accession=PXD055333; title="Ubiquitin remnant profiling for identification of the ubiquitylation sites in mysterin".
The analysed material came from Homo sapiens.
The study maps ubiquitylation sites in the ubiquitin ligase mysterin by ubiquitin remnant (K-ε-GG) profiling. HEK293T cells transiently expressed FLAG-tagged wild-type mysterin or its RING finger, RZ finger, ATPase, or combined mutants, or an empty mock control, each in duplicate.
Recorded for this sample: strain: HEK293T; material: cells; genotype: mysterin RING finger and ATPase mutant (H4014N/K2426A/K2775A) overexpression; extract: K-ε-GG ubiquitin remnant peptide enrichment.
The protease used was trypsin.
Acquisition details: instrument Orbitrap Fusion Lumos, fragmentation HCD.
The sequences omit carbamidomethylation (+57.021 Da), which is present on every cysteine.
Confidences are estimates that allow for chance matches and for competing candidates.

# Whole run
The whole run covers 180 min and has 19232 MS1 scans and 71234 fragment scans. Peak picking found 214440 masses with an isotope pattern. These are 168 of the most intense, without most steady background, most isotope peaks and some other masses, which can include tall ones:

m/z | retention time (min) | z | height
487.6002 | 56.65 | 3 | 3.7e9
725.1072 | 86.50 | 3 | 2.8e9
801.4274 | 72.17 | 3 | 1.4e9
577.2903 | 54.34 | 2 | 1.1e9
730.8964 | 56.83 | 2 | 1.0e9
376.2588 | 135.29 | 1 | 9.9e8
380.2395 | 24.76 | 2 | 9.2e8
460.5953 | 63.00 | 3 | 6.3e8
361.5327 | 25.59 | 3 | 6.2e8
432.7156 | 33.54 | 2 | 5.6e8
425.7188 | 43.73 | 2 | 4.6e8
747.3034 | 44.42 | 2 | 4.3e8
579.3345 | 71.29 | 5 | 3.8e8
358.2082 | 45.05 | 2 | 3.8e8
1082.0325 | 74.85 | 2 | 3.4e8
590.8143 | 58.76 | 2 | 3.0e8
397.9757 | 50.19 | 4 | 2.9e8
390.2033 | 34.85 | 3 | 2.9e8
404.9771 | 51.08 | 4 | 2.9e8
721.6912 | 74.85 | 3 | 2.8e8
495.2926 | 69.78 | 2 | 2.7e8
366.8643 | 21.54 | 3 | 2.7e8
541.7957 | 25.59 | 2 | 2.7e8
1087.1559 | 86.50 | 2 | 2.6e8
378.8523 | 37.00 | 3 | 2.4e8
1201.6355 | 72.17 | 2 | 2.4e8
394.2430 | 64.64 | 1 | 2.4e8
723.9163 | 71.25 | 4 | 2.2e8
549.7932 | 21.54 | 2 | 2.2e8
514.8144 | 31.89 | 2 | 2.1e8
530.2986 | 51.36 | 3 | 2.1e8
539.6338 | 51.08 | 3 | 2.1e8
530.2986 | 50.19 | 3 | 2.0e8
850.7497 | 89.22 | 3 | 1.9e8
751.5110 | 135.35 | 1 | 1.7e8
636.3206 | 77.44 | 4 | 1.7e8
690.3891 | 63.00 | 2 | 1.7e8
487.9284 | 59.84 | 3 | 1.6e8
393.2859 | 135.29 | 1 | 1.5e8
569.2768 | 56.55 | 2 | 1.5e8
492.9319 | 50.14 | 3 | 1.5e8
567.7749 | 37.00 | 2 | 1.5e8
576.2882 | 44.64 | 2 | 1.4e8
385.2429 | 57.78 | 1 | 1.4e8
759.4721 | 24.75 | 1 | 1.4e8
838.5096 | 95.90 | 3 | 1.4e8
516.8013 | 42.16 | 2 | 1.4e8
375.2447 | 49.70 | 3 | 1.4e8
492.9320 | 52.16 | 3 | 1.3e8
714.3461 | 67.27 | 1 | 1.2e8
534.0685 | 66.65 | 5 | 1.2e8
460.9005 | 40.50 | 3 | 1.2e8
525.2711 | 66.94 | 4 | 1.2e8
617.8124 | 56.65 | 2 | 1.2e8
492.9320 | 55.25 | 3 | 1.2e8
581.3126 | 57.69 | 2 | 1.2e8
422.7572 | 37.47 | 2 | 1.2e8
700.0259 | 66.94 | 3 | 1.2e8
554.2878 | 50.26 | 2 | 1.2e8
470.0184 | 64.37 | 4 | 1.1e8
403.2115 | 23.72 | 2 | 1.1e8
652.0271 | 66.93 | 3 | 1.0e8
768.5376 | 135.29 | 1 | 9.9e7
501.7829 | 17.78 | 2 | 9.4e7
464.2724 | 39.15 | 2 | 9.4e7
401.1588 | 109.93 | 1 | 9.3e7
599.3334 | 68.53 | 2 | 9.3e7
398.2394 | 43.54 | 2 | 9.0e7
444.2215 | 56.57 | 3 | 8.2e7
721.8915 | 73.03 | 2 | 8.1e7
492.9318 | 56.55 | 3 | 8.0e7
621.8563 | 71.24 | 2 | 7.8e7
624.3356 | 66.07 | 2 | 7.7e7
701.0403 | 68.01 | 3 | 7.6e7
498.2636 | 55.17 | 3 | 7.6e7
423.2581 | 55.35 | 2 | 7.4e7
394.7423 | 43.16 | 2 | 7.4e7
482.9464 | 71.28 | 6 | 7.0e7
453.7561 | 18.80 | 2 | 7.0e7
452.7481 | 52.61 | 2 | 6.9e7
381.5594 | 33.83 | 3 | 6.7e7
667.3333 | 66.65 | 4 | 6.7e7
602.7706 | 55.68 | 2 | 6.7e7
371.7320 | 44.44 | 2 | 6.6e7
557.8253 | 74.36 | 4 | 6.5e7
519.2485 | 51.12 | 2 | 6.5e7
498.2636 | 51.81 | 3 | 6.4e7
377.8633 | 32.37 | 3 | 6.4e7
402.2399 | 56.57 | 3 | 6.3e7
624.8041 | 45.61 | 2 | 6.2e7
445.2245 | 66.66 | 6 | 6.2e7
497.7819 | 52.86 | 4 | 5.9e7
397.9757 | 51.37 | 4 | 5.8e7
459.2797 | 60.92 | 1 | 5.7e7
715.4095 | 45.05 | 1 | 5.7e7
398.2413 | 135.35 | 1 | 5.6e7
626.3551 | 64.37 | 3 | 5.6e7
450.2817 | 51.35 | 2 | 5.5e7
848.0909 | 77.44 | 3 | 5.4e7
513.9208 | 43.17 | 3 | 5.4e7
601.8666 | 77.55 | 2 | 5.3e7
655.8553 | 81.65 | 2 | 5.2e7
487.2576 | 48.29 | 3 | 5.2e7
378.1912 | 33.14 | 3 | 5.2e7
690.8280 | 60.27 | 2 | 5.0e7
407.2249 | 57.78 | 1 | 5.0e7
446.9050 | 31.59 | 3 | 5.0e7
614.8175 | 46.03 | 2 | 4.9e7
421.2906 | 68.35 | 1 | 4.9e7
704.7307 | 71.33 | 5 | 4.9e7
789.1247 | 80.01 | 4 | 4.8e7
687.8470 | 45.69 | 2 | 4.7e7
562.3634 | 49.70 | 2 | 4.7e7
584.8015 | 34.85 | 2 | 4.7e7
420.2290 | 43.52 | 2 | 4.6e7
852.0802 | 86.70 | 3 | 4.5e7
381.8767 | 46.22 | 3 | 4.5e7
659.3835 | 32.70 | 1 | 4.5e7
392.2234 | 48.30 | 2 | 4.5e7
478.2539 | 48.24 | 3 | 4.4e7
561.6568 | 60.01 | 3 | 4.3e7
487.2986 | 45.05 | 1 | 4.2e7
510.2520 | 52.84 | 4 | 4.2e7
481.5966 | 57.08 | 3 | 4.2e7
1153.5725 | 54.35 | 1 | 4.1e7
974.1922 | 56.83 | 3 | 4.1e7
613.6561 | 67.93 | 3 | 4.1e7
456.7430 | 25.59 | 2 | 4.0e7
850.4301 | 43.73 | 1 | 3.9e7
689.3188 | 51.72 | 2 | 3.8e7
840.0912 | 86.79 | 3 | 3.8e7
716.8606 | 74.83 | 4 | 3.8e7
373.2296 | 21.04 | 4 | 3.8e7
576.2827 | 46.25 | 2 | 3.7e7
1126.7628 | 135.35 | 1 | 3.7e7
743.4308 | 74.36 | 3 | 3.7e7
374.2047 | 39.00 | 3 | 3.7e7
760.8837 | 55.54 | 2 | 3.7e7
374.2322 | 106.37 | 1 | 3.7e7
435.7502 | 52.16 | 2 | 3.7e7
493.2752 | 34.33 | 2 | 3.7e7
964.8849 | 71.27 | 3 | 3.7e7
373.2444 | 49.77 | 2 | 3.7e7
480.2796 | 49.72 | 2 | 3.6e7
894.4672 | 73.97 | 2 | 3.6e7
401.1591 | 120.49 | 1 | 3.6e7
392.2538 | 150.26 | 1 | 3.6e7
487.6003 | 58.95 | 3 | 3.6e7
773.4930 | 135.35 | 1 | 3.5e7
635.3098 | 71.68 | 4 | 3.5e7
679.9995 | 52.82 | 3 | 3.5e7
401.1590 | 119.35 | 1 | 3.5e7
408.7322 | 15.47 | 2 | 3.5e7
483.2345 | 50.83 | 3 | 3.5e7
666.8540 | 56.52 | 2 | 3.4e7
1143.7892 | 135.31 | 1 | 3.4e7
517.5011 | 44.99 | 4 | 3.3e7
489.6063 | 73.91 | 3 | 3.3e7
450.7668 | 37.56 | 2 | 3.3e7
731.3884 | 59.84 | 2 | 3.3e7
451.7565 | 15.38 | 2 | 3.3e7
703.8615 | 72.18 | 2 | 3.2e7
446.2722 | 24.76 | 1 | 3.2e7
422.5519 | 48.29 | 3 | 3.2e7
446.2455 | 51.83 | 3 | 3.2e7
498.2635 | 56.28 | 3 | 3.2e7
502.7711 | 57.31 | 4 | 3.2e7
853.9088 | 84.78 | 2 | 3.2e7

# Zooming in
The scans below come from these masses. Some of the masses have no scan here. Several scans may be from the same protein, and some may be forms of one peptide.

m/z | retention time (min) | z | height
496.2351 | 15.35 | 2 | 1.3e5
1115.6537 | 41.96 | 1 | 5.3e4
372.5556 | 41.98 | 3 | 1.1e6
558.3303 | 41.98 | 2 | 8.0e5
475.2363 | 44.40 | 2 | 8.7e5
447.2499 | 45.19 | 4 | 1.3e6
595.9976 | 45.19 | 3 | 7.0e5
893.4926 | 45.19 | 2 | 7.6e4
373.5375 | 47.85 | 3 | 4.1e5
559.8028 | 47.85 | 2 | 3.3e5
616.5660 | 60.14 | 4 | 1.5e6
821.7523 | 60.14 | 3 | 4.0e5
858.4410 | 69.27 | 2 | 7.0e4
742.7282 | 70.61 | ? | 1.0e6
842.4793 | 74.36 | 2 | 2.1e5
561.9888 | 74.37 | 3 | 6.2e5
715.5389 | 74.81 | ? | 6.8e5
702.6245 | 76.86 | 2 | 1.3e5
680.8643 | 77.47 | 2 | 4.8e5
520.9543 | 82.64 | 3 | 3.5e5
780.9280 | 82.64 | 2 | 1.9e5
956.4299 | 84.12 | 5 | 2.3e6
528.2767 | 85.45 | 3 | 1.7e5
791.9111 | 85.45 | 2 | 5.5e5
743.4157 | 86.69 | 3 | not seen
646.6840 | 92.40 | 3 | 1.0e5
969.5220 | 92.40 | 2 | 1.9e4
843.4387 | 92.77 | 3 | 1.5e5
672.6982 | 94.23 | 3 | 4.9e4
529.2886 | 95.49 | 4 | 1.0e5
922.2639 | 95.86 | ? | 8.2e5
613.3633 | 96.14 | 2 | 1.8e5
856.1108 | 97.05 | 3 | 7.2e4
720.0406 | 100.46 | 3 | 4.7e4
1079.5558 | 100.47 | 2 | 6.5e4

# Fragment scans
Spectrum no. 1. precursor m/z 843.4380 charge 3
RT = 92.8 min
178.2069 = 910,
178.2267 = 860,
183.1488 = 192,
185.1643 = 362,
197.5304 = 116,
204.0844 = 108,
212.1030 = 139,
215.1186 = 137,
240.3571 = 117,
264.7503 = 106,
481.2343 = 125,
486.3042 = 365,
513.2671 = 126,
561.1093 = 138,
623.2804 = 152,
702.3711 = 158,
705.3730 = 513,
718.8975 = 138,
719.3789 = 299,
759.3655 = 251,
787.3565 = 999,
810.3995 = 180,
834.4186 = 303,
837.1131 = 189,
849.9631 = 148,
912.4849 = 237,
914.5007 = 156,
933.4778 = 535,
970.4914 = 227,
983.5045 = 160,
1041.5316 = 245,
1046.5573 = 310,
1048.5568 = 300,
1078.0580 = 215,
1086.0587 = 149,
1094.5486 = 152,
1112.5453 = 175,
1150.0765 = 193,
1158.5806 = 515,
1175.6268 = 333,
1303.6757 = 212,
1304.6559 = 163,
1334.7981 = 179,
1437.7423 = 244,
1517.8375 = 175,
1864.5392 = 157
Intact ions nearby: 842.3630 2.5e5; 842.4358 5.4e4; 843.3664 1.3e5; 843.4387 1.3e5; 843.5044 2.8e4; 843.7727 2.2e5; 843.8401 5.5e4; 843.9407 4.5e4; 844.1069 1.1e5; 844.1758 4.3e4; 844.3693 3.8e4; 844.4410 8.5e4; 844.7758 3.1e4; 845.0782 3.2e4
Best candidate: VIQGDGVDINTLQEIVEGMKQK(+114.04) (tentative, 45%) or VIQGDGVDINTLQEIVEGMK(+114.04)QK (tentative, 40%)
Same sequence; the site is what is uncertain.
What each peak is, assuming the first:
185.16  a(2)
513.27  b(5)
705.37  y(5)
834.42  y(6)
933.48  y(7)
1046.56  y(8)
1094.55  y(19)²⁺
1112.55  b(11)
1150.08  y(20)-NH3²⁺
1158.58  y(20)²⁺
1175.63  y(9)
1303.68  y(10)

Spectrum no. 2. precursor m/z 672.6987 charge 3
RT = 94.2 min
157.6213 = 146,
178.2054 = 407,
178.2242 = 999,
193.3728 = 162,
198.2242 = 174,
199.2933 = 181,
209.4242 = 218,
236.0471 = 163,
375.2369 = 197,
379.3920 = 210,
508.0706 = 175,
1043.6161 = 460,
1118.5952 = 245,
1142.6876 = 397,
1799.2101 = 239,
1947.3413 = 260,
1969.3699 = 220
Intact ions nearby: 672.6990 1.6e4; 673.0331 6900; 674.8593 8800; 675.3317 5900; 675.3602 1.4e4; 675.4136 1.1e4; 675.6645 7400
Best candidate: EEAISNMVVALK(+114.04)ELSIR (tentative, 60%)
What each peak is:
375.24  y(3)
1043.62  y(8)
1142.69  y(9)

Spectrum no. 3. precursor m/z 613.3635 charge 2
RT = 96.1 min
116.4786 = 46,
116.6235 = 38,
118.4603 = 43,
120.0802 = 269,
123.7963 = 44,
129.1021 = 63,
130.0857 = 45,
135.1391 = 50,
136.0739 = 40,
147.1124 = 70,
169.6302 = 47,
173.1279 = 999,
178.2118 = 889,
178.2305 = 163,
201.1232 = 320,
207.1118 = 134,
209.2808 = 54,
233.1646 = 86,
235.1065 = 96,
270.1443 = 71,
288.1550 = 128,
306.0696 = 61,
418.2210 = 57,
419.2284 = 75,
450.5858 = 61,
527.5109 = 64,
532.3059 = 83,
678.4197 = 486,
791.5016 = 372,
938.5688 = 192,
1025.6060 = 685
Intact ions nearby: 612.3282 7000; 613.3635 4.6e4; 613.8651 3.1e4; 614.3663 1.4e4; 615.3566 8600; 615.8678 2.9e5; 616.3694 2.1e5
Best candidate: SLSFLGTFILK (firm, 99%)
What each peak is:
120.08  immonium F
129.10  y(1)-H2O
130.09  y(1)-NH3
147.11  y(1)
173.13  a(2)
201.12  b(2)
207.11  SF-CO internal
235.11  SF internal
270.14  b(3)-H2O
288.16  b(3)
419.23  FLGT internal
678.42  y(6)
791.50  y(7)
938.57  y(8)
1025.61  y(9)

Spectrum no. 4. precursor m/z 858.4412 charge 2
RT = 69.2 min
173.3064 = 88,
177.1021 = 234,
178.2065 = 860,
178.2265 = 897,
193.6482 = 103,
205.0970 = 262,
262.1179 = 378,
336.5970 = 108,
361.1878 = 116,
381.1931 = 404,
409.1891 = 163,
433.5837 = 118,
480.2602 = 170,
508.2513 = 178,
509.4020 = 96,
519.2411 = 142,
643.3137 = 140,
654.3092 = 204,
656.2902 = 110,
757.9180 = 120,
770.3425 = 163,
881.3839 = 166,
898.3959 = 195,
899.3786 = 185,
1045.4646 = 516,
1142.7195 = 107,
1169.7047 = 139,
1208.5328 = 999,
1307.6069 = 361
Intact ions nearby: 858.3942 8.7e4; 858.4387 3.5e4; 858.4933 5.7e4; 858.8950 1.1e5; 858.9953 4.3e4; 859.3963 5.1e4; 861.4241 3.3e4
Best candidate: IPAILYLCYTDVM(+15.99)K (tentative, 60%)
What each peak is:
508.25  y(4)
1045.46  y(8)
1208.53  y(9)
Likely interfering peptide: GFGFVYFQNHDAADK, charge 2, m/z 858.39; its peaks: b(2) 205.10, b(3) 262.12, b(4) 409.19, y(5) 519.24, y(7) 770.34, y(8) 898.40, y(11) 1307.61

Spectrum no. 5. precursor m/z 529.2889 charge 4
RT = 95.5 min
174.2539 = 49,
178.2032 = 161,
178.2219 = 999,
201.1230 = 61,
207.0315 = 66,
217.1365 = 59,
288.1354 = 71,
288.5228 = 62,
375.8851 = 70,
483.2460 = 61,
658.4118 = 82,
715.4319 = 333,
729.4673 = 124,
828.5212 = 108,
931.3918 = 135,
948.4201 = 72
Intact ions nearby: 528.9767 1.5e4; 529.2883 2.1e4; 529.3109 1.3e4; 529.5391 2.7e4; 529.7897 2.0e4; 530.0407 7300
Best candidate: IDYCHLIEK(+114.04)LGGLVIEK (tentative, 60%)
What each peak is:
201.12  a(2)
658.41  y(6)
715.43  y(7)
828.52  y(8)

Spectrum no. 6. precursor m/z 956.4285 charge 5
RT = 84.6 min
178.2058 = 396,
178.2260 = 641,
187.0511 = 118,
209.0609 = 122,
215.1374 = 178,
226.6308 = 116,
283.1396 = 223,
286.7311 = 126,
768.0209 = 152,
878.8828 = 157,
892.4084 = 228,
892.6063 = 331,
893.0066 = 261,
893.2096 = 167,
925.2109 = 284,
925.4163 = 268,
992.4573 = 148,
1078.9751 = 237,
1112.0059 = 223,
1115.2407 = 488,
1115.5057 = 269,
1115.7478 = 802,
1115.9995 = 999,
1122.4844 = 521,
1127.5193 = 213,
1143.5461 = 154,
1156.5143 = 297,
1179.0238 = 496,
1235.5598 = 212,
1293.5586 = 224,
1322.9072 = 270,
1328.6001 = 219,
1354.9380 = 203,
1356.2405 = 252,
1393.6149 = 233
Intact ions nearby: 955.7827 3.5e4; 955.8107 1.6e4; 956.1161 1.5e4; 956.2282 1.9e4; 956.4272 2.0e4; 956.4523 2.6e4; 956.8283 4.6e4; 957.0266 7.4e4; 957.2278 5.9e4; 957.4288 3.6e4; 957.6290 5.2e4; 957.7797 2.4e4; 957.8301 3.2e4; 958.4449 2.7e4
Best candidate: not identified

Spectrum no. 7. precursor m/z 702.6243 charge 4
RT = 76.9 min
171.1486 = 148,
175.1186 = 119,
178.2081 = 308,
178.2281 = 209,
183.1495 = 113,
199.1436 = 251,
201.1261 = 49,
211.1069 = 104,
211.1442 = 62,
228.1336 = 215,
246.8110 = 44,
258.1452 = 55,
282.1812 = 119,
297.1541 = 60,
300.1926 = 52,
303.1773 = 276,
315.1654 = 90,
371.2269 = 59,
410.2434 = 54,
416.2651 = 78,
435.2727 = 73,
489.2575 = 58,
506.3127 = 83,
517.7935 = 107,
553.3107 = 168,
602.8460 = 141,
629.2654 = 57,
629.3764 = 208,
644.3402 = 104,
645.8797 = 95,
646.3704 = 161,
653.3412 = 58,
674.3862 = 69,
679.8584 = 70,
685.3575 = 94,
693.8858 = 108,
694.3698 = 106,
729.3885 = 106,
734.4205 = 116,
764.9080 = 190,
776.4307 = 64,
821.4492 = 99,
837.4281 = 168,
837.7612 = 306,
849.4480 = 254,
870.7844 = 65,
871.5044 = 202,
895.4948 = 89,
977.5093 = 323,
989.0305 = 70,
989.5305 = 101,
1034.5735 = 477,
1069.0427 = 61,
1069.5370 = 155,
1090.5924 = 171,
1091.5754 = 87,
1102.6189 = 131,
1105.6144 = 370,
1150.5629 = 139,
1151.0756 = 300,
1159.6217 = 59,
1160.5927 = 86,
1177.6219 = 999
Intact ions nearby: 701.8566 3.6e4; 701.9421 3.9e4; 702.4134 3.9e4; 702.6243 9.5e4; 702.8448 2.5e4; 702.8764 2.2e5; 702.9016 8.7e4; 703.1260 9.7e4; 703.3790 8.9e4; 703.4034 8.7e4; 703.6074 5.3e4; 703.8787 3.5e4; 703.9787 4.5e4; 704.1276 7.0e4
Best candidate: VVVPIYCTSFLAVEEDKQQK(+114.04)IAR (tentative, 50%) or VVVPIYCTSFLAVEEDK(+114.04)QQKIAR (speculative, 35%)
Same sequence; the site is what is uncertain.
What each peak is, assuming the first:
171.15  a(2)
175.12  y(1)
199.14  b(2)
679.86  y(10)²⁺
729.39  y(11)²⁺
764.91  y(12)²⁺
821.45  y(13)²⁺
837.43  y(20)³⁺
837.76  y(20)³⁺ 13C
989.03  y(16)²⁺
989.53  y(16)²⁺ 13C
1069.04  y(17)²⁺
1150.56  y(18)²⁺

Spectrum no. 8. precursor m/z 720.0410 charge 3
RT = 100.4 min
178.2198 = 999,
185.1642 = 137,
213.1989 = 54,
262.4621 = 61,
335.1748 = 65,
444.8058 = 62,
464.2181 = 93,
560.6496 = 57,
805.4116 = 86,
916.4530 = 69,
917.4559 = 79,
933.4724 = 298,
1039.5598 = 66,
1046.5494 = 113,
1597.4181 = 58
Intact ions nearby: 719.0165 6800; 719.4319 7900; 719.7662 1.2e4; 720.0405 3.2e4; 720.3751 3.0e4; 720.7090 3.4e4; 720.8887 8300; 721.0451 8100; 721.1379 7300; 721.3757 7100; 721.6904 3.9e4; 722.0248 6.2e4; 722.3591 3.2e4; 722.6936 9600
Best candidate: VIQGDGVDINTLQEIVEGMK (good, 90%)
What each peak is:
185.16  a(2)
335.17  y(3)
464.22  y(4)
805.41  y(7)
916.45  y(8)-NH3
917.46  y(8)-NH3 13C
933.47  y(8)
1046.55  y(9)

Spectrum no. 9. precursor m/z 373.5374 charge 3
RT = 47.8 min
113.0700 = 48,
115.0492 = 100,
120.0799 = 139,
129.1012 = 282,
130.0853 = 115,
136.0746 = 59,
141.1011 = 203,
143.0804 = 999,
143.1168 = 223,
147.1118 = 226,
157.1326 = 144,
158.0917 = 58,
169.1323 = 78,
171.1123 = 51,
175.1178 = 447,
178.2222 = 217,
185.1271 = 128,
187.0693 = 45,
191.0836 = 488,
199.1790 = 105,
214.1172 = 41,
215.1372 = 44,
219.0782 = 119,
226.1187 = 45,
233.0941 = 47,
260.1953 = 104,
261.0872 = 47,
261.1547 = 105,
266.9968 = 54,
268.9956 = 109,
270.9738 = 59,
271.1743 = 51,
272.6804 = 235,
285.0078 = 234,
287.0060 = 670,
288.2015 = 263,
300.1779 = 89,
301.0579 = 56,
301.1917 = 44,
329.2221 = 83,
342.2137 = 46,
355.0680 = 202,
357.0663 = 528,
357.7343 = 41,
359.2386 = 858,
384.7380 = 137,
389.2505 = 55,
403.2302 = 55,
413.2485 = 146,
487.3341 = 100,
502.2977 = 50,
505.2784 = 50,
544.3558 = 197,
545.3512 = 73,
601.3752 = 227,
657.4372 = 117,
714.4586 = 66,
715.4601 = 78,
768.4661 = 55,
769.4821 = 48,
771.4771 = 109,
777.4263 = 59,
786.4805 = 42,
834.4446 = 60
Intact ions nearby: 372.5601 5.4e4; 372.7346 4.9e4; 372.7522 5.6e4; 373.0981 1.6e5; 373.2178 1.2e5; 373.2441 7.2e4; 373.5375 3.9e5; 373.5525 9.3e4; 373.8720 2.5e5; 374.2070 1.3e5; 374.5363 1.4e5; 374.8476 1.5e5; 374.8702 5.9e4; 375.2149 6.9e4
Best candidate: SMEGLK(+114.04)ALR (firm, 99%)
What each peak is:
158.09  y(1)-NH3
175.12  y(1)
191.08  a(2)
219.08  b(2)
271.17  y(2)-NH3
288.20  y(2)
301.19  y(4)²⁺
342.21  y(3)-NH3
357.73  y(5)²⁺
359.24  y(3)
413.25  GLK(+114.04) internal
601.38  y(4)
714.46  y(5)
771.48  y(6)

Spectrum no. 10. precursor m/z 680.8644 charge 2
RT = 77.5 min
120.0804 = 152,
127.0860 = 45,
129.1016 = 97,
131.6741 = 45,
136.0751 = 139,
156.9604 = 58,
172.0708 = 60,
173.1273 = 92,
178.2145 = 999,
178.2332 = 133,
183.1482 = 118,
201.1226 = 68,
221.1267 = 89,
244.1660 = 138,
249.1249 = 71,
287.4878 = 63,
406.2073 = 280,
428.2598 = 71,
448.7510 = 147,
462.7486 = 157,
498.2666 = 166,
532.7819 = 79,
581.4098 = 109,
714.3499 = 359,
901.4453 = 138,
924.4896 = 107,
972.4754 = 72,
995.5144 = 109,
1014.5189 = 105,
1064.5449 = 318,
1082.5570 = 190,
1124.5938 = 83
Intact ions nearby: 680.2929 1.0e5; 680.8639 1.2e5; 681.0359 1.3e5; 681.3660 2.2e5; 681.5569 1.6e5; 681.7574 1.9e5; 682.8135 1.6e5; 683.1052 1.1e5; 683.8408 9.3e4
Best candidate: unassigned

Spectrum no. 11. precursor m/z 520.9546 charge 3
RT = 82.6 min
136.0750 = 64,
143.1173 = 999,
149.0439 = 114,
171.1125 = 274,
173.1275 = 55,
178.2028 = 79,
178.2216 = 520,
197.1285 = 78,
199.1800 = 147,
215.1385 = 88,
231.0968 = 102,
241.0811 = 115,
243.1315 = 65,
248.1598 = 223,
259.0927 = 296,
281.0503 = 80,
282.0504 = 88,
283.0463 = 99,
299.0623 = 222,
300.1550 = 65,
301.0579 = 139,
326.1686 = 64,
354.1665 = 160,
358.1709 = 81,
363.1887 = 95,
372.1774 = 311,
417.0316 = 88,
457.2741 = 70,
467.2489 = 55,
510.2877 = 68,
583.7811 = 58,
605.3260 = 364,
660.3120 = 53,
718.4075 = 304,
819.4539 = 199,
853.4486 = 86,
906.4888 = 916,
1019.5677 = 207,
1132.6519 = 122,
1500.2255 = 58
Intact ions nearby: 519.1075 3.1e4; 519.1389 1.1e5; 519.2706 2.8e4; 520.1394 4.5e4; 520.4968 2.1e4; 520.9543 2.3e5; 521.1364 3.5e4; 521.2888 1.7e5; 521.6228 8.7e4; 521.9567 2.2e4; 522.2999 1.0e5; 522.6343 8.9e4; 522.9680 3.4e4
Best candidate: GLEELISTLK(+114.04)DTK (firm, 99%)
What each peak is:
143.12  a(2)
171.11  b(2)
197.13  TL-H2O internal
215.14  TL internal
231.10  EE-CO internal
241.08  EE-H2O internal
243.13  LE internal
248.16  y(2)
259.09  EE internal
300.16  b(3)
354.17  LEE-H2O internal
358.17  K(+114.04)D internal
363.19  y(3)
372.18  LEE internal
457.27  TLK(+114.04) internal
510.29  y(8)²⁺
605.33  y(4)
718.41  y(5)
819.45  y(6)
906.49  y(7)
1019.57  y(8)
1132.65  y(9)

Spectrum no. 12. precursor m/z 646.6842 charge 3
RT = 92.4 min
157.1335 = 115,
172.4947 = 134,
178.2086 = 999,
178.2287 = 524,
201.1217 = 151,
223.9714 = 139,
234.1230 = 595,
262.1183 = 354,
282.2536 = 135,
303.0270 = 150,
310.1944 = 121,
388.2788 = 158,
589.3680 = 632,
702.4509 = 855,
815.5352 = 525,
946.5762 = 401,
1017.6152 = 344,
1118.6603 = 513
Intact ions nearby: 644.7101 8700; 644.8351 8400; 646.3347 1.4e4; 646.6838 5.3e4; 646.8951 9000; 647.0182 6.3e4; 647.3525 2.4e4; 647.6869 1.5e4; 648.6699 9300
Best candidate: NFTTEQVTAMLLSK(+114.04)LK (good, 90%)
What each peak is:
201.12  VT internal
234.12  a(2)
262.12  b(2)
589.37  y(4)
702.45  y(5)
815.54  y(6)
946.58  y(7)
1017.62  y(8)
1118.66  y(9)

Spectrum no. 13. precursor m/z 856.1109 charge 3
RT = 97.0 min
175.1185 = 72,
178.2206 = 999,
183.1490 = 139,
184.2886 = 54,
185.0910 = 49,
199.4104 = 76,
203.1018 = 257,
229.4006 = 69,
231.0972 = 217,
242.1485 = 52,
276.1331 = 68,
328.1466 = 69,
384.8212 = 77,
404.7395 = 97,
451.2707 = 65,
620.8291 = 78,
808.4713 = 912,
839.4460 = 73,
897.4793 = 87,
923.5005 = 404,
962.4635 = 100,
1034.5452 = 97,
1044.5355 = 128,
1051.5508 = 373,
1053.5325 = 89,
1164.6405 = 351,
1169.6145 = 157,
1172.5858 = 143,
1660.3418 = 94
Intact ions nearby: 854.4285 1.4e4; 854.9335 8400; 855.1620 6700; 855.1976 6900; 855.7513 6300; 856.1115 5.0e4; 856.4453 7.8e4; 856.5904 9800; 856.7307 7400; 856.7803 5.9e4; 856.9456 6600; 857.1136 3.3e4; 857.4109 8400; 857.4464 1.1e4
Best candidate: TEPITK(+114.04)DLDFQLQDPFLLYR (good, 90%)
What each peak is:
175.12  y(1)
203.10  a(2)
231.10  b(2)
242.15  QL internal
276.13  FQ internal
328.15  b(3)
404.74  y(6)²⁺
451.27  y(3)
808.47  y(6)
923.50  y(7)
1051.55  y(8)
1164.64  y(9)

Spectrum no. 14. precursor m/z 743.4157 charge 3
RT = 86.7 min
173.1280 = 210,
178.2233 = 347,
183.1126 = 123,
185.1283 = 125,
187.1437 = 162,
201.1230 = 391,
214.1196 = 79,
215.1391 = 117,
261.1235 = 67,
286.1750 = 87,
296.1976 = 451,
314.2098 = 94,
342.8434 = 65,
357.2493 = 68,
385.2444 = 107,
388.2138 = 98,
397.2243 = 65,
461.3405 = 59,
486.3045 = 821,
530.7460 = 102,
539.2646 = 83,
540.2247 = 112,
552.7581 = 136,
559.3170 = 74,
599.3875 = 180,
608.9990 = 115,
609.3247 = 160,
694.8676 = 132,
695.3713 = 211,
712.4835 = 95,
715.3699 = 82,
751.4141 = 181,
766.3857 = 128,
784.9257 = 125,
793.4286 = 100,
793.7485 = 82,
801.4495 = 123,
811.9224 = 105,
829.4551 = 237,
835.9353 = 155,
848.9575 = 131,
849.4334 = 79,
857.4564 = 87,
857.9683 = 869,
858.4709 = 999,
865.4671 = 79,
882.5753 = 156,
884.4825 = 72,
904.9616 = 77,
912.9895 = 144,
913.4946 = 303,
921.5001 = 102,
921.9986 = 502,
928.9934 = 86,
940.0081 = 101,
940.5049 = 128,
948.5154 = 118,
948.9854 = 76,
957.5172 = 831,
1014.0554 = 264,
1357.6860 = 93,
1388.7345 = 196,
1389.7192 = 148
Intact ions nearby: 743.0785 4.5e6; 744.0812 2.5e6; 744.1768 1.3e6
Best candidate: unassigned

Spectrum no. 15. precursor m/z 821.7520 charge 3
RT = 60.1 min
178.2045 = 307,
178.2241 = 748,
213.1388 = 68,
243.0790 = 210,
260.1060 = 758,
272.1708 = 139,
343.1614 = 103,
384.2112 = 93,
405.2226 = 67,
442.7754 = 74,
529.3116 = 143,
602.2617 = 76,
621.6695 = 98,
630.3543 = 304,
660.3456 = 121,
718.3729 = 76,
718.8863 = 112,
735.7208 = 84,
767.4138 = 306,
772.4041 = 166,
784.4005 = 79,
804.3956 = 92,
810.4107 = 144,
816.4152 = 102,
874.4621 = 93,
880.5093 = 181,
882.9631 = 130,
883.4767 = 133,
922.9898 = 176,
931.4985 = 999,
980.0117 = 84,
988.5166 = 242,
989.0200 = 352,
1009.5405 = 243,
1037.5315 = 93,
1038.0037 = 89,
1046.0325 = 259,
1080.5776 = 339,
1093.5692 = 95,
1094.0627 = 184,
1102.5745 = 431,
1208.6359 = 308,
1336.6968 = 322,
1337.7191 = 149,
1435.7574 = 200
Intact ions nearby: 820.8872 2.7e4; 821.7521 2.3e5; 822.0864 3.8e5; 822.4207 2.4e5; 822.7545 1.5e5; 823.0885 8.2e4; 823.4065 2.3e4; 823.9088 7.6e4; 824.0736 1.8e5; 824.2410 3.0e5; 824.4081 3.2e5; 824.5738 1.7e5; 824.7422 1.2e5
Best candidate: MQLDNPSK(+114.04)VQQAELHTGSLPR (firm, 99%)
What each peak is:
243.08  b(2)-NH3
260.11  b(2)
272.17  y(2)
343.16  LDN internal
384.21  y(7)²⁺
529.31  y(5)
602.26  b(5)
630.35  y(6)
660.35  y(12)-NH3²⁺
767.41  y(7)
874.46  y(15)-NH3²⁺
880.51  y(8)
882.96  y(15)²⁺
922.99  y(16)-NH3²⁺
931.50  y(16)²⁺
980.01  y(17)-NH3²⁺
988.52  y(17)²⁺
989.02  y(17)²⁺ 13C
1009.54  y(9)
1046.03  y(18)²⁺
1080.58  y(10)
1093.57  y(19)-H2O²⁺
1094.06  y(19)-NH3²⁺
1102.57  y(19)²⁺
1208.64  y(11)
1336.70  y(12)
1435.76  y(13)

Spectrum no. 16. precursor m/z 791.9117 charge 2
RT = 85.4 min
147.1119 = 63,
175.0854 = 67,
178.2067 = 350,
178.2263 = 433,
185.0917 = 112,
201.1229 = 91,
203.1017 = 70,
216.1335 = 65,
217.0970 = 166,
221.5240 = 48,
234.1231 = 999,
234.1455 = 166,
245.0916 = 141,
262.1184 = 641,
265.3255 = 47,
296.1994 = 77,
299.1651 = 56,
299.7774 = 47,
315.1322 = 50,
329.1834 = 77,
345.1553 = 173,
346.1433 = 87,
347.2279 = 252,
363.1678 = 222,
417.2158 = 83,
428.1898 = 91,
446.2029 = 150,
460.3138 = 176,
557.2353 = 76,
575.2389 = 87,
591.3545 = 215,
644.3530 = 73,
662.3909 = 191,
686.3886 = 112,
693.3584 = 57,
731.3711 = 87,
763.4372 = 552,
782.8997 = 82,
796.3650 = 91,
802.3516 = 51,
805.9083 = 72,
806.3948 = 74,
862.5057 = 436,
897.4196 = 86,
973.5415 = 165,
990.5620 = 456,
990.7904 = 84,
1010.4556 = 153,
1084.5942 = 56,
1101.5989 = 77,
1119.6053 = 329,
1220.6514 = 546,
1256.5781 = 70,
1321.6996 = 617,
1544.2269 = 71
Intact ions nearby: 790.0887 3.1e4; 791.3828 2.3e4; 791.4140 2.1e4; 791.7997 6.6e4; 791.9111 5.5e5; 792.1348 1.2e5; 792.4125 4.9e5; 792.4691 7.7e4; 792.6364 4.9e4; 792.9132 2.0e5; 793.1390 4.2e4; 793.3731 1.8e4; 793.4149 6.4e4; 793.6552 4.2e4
Compared with scan 12, this peptide measures about 355.22 Da lighter. The peaks in common include that scan's b(2). Shifted by that mass: scan 12's y(4) to 234.15 (y(2) here), y(5) to 347.23 (y(3) here), y(6) to 460.31 (y(4) here), y(7) to 591.35 (y(5) here), y(8) to 662.39 (y(6) here).
Best candidate: NFTTEQVTAMLLSK (firm, 99%)
What each peak is:
147.11  y(1)
185.09  TT-H2O internal
201.12  VT internal
203.10  TT internal
216.13  y(2)-H2O
234.12  a(2)
234.15  y(2)
245.09  b(2)-NH3
262.12  b(2)
329.18  QVT internal
345.16  b(3)-H2O
346.14  b(3)-NH3
347.23  y(3)
363.17  b(3)
417.22  TAML internal
446.20  b(4)-H2O
460.31  y(4)
575.24  b(5)-H2O
591.35  y(5)
662.39  y(6)
763.44  y(7)
782.90  p-H2O²⁺
862.51  y(8)
973.54  y(9)-NH3
990.56  y(9)
1101.60  y(10)-H2O
1119.61  y(10)
1220.65  y(11)
1321.70  y(12)

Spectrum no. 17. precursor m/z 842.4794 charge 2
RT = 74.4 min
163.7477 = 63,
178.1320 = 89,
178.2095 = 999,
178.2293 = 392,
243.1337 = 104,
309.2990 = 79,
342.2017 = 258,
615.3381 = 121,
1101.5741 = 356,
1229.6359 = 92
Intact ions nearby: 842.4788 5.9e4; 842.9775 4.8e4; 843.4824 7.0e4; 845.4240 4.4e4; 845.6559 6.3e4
Best candidate: IEVIKPGDLGVDLTSK (good, 90%)
What each peak is:
243.13  b(2)
342.20  b(3)
615.34  y(12)²⁺
1101.57  y(11)

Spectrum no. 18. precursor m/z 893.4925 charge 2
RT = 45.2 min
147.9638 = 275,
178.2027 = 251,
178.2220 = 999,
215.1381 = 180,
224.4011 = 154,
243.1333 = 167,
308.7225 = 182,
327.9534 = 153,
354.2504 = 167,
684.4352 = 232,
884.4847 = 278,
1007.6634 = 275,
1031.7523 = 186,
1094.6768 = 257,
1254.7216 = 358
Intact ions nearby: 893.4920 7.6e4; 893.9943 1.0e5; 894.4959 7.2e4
Best candidate: ELTSTCSPIISKPKPK (good, 90%)
What each peak is:
215.14  a(2)
243.13  b(2)
354.25  y(3)-H2O
684.44  y(6)
884.48  p-H2O²⁺
1007.66  y(9)
1094.68  y(10)
1254.72  y(11)

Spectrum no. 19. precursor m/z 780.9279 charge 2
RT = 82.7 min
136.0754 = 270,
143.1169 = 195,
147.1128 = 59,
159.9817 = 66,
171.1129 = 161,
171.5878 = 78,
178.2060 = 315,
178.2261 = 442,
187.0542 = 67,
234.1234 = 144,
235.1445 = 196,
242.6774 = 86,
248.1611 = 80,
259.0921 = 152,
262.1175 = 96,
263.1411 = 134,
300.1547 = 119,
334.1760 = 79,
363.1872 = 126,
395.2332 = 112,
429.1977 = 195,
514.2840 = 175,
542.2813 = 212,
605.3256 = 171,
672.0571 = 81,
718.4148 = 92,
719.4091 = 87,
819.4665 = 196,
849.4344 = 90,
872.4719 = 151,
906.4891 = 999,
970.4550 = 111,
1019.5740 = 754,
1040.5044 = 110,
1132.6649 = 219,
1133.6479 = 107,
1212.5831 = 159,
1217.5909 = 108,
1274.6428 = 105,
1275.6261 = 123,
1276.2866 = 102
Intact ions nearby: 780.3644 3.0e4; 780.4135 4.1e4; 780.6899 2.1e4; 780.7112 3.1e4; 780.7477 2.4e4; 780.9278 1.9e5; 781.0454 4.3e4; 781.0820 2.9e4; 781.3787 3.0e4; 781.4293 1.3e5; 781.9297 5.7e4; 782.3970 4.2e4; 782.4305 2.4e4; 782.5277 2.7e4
Same neutral mass as scan 11, at another charge and at about the same time. The peaks in common include scan 11's b(3), y(2), y(3), y(4), y(5), y(7), y(8) and y(9).
Best candidate: GLEELISTLK(+114.04)DTK (firm, 99%)
What each peak is:
143.12  a(2)
147.11  y(1)
171.11  b(2)
248.16  y(2)
259.09  EE internal
300.15  b(3)
363.19  y(3)
429.20  b(4)
514.28  a(5)
542.28  b(5)
605.33  y(4)
718.41  y(5)
906.49  y(7)
1019.57  y(8)
1132.66  y(9)

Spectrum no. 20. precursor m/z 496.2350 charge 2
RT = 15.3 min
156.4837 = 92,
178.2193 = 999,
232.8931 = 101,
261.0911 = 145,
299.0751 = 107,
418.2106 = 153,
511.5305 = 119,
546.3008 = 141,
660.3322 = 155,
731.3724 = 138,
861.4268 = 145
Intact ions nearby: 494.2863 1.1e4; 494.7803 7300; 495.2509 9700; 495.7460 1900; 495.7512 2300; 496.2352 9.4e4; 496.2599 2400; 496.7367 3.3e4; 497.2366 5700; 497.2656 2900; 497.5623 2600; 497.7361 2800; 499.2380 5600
Best candidate: MEANKENR (firm, 99%)
What each peak is:
261.09  b(2)
418.21  y(3)
546.30  y(4)
660.33  y(5)
731.37  y(6)

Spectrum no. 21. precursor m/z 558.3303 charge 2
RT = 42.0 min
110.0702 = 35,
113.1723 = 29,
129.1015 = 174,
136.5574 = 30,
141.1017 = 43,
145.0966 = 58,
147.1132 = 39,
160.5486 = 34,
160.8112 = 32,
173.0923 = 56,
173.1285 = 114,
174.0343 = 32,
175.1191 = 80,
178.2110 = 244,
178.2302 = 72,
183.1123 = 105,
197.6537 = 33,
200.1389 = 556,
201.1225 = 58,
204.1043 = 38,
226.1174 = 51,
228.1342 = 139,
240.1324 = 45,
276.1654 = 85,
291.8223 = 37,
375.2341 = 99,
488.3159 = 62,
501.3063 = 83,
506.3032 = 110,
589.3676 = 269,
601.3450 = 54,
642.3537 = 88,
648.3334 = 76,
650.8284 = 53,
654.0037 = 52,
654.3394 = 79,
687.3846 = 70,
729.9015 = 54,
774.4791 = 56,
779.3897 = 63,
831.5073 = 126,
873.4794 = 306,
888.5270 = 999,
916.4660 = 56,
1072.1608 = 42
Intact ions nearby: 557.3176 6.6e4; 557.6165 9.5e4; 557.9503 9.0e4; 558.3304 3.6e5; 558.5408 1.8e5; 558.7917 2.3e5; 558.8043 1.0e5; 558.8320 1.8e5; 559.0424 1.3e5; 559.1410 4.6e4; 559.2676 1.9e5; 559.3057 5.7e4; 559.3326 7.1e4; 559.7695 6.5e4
Best candidate: NIGK(+114.04)TLVTR (firm, 99%)
What each peak is:
173.13  VT-CO internal
175.12  y(1)
183.11  VT-H2O internal
200.14  a(2)
201.12  VT internal
228.13  b(2)
276.17  y(2)
375.23  y(3)
488.32  y(4)
501.31  y(8)²⁺
589.37  y(5)
831.51  y(6)
888.53  y(7)

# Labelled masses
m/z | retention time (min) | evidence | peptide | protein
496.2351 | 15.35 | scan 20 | MEANKENR | STMN1
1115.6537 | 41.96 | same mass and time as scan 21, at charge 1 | NIGK(+114.04)TLVTR | RPS3A
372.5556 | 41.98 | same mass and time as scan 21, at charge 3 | NIGK(+114.04)TLVTR | RPS3A
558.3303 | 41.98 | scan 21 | NIGK(+114.04)TLVTR | RPS3A
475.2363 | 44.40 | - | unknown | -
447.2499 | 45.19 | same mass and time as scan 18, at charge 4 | ELTSTCSPIISKPKPK | HSPA4
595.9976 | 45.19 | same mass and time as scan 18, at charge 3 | ELTSTCSPIISKPKPK | HSPA4
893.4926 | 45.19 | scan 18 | ELTSTCSPIISKPKPK | HSPA4
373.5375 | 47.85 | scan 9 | SMEGLK(+114.04)ALR | PSMG3
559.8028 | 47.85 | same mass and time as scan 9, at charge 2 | SMEGLK(+114.04)ALR | PSMG3
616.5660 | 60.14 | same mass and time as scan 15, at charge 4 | MQLDNPSK(+114.04)VQQAELHTGSLPR | ACACA
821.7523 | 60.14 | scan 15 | MQLDNPSK(+114.04)VQQAELHTGSLPR | ACACA
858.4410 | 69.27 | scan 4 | IPAILYLCYTDVM(+15.99)K (uncertain) | PSMG1, if the peptide is right
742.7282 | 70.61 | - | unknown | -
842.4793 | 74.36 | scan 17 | IEVIKPGDLGVDLTSK | ETFB
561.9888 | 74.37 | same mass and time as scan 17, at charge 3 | IEVIKPGDLGVDLTSK | ETFB
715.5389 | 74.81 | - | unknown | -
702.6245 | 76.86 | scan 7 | VVVPIYCTSFLAVEEDKQQK(+114.04)IAR (site uncertain) | CHERP
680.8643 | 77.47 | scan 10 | unknown | -
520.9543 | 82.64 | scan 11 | GLEELISTLK(+114.04)DTK | CEP290
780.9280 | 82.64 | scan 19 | GLEELISTLK(+114.04)DTK | CEP290
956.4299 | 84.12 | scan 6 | unknown | -
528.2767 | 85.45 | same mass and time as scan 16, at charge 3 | NFTTEQVTAMLLSK | HSPA4
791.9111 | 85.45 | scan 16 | NFTTEQVTAMLLSK | HSPA4
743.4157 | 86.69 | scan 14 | unknown | -
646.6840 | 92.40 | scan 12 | NFTTEQVTAMLLSK(+114.04)LK | HSPA4
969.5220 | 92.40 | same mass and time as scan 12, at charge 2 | NFTTEQVTAMLLSK(+114.04)LK | HSPA4
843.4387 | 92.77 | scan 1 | VIQGDGVDINTLQEIVEGMKQK(+114.04) (site uncertain) | NAMPT
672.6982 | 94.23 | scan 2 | EEAISNMVVALK(+114.04)ELSIR (uncertain) | ACACA (or a close relative), if the peptide is right
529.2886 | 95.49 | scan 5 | IDYCHLIEK(+114.04)LGGLVIEK (uncertain) | TOPBP1, if the peptide is right
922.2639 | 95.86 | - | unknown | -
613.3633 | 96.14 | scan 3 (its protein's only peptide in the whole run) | SLSFLGTFILK | DPAGT1 (rests on one peptide)
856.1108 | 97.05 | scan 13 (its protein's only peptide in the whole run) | TEPITK(+114.04)DLDFQLQDPFLLYR | DCP1B (rests on one peptide)
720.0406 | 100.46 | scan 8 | VIQGDGVDINTLQEIVEGMK | NAMPT
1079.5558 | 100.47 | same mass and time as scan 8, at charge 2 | VIQGDGVDINTLQEIVEGMK | NAMPT

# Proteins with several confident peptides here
- Scans 1 and 8: 2 peptides of Nicotinamide phosphoribosyltransferase (NAMPT, P43490). These scans cover residues 350-371 of its 491 residues.
- Scans 12, 16 and 18: 3 peptides of Heat shock 70 kDa protein 4 (HSPA4, P34932). These scans cover residues 111-126 and 774-789 of its 840 residues.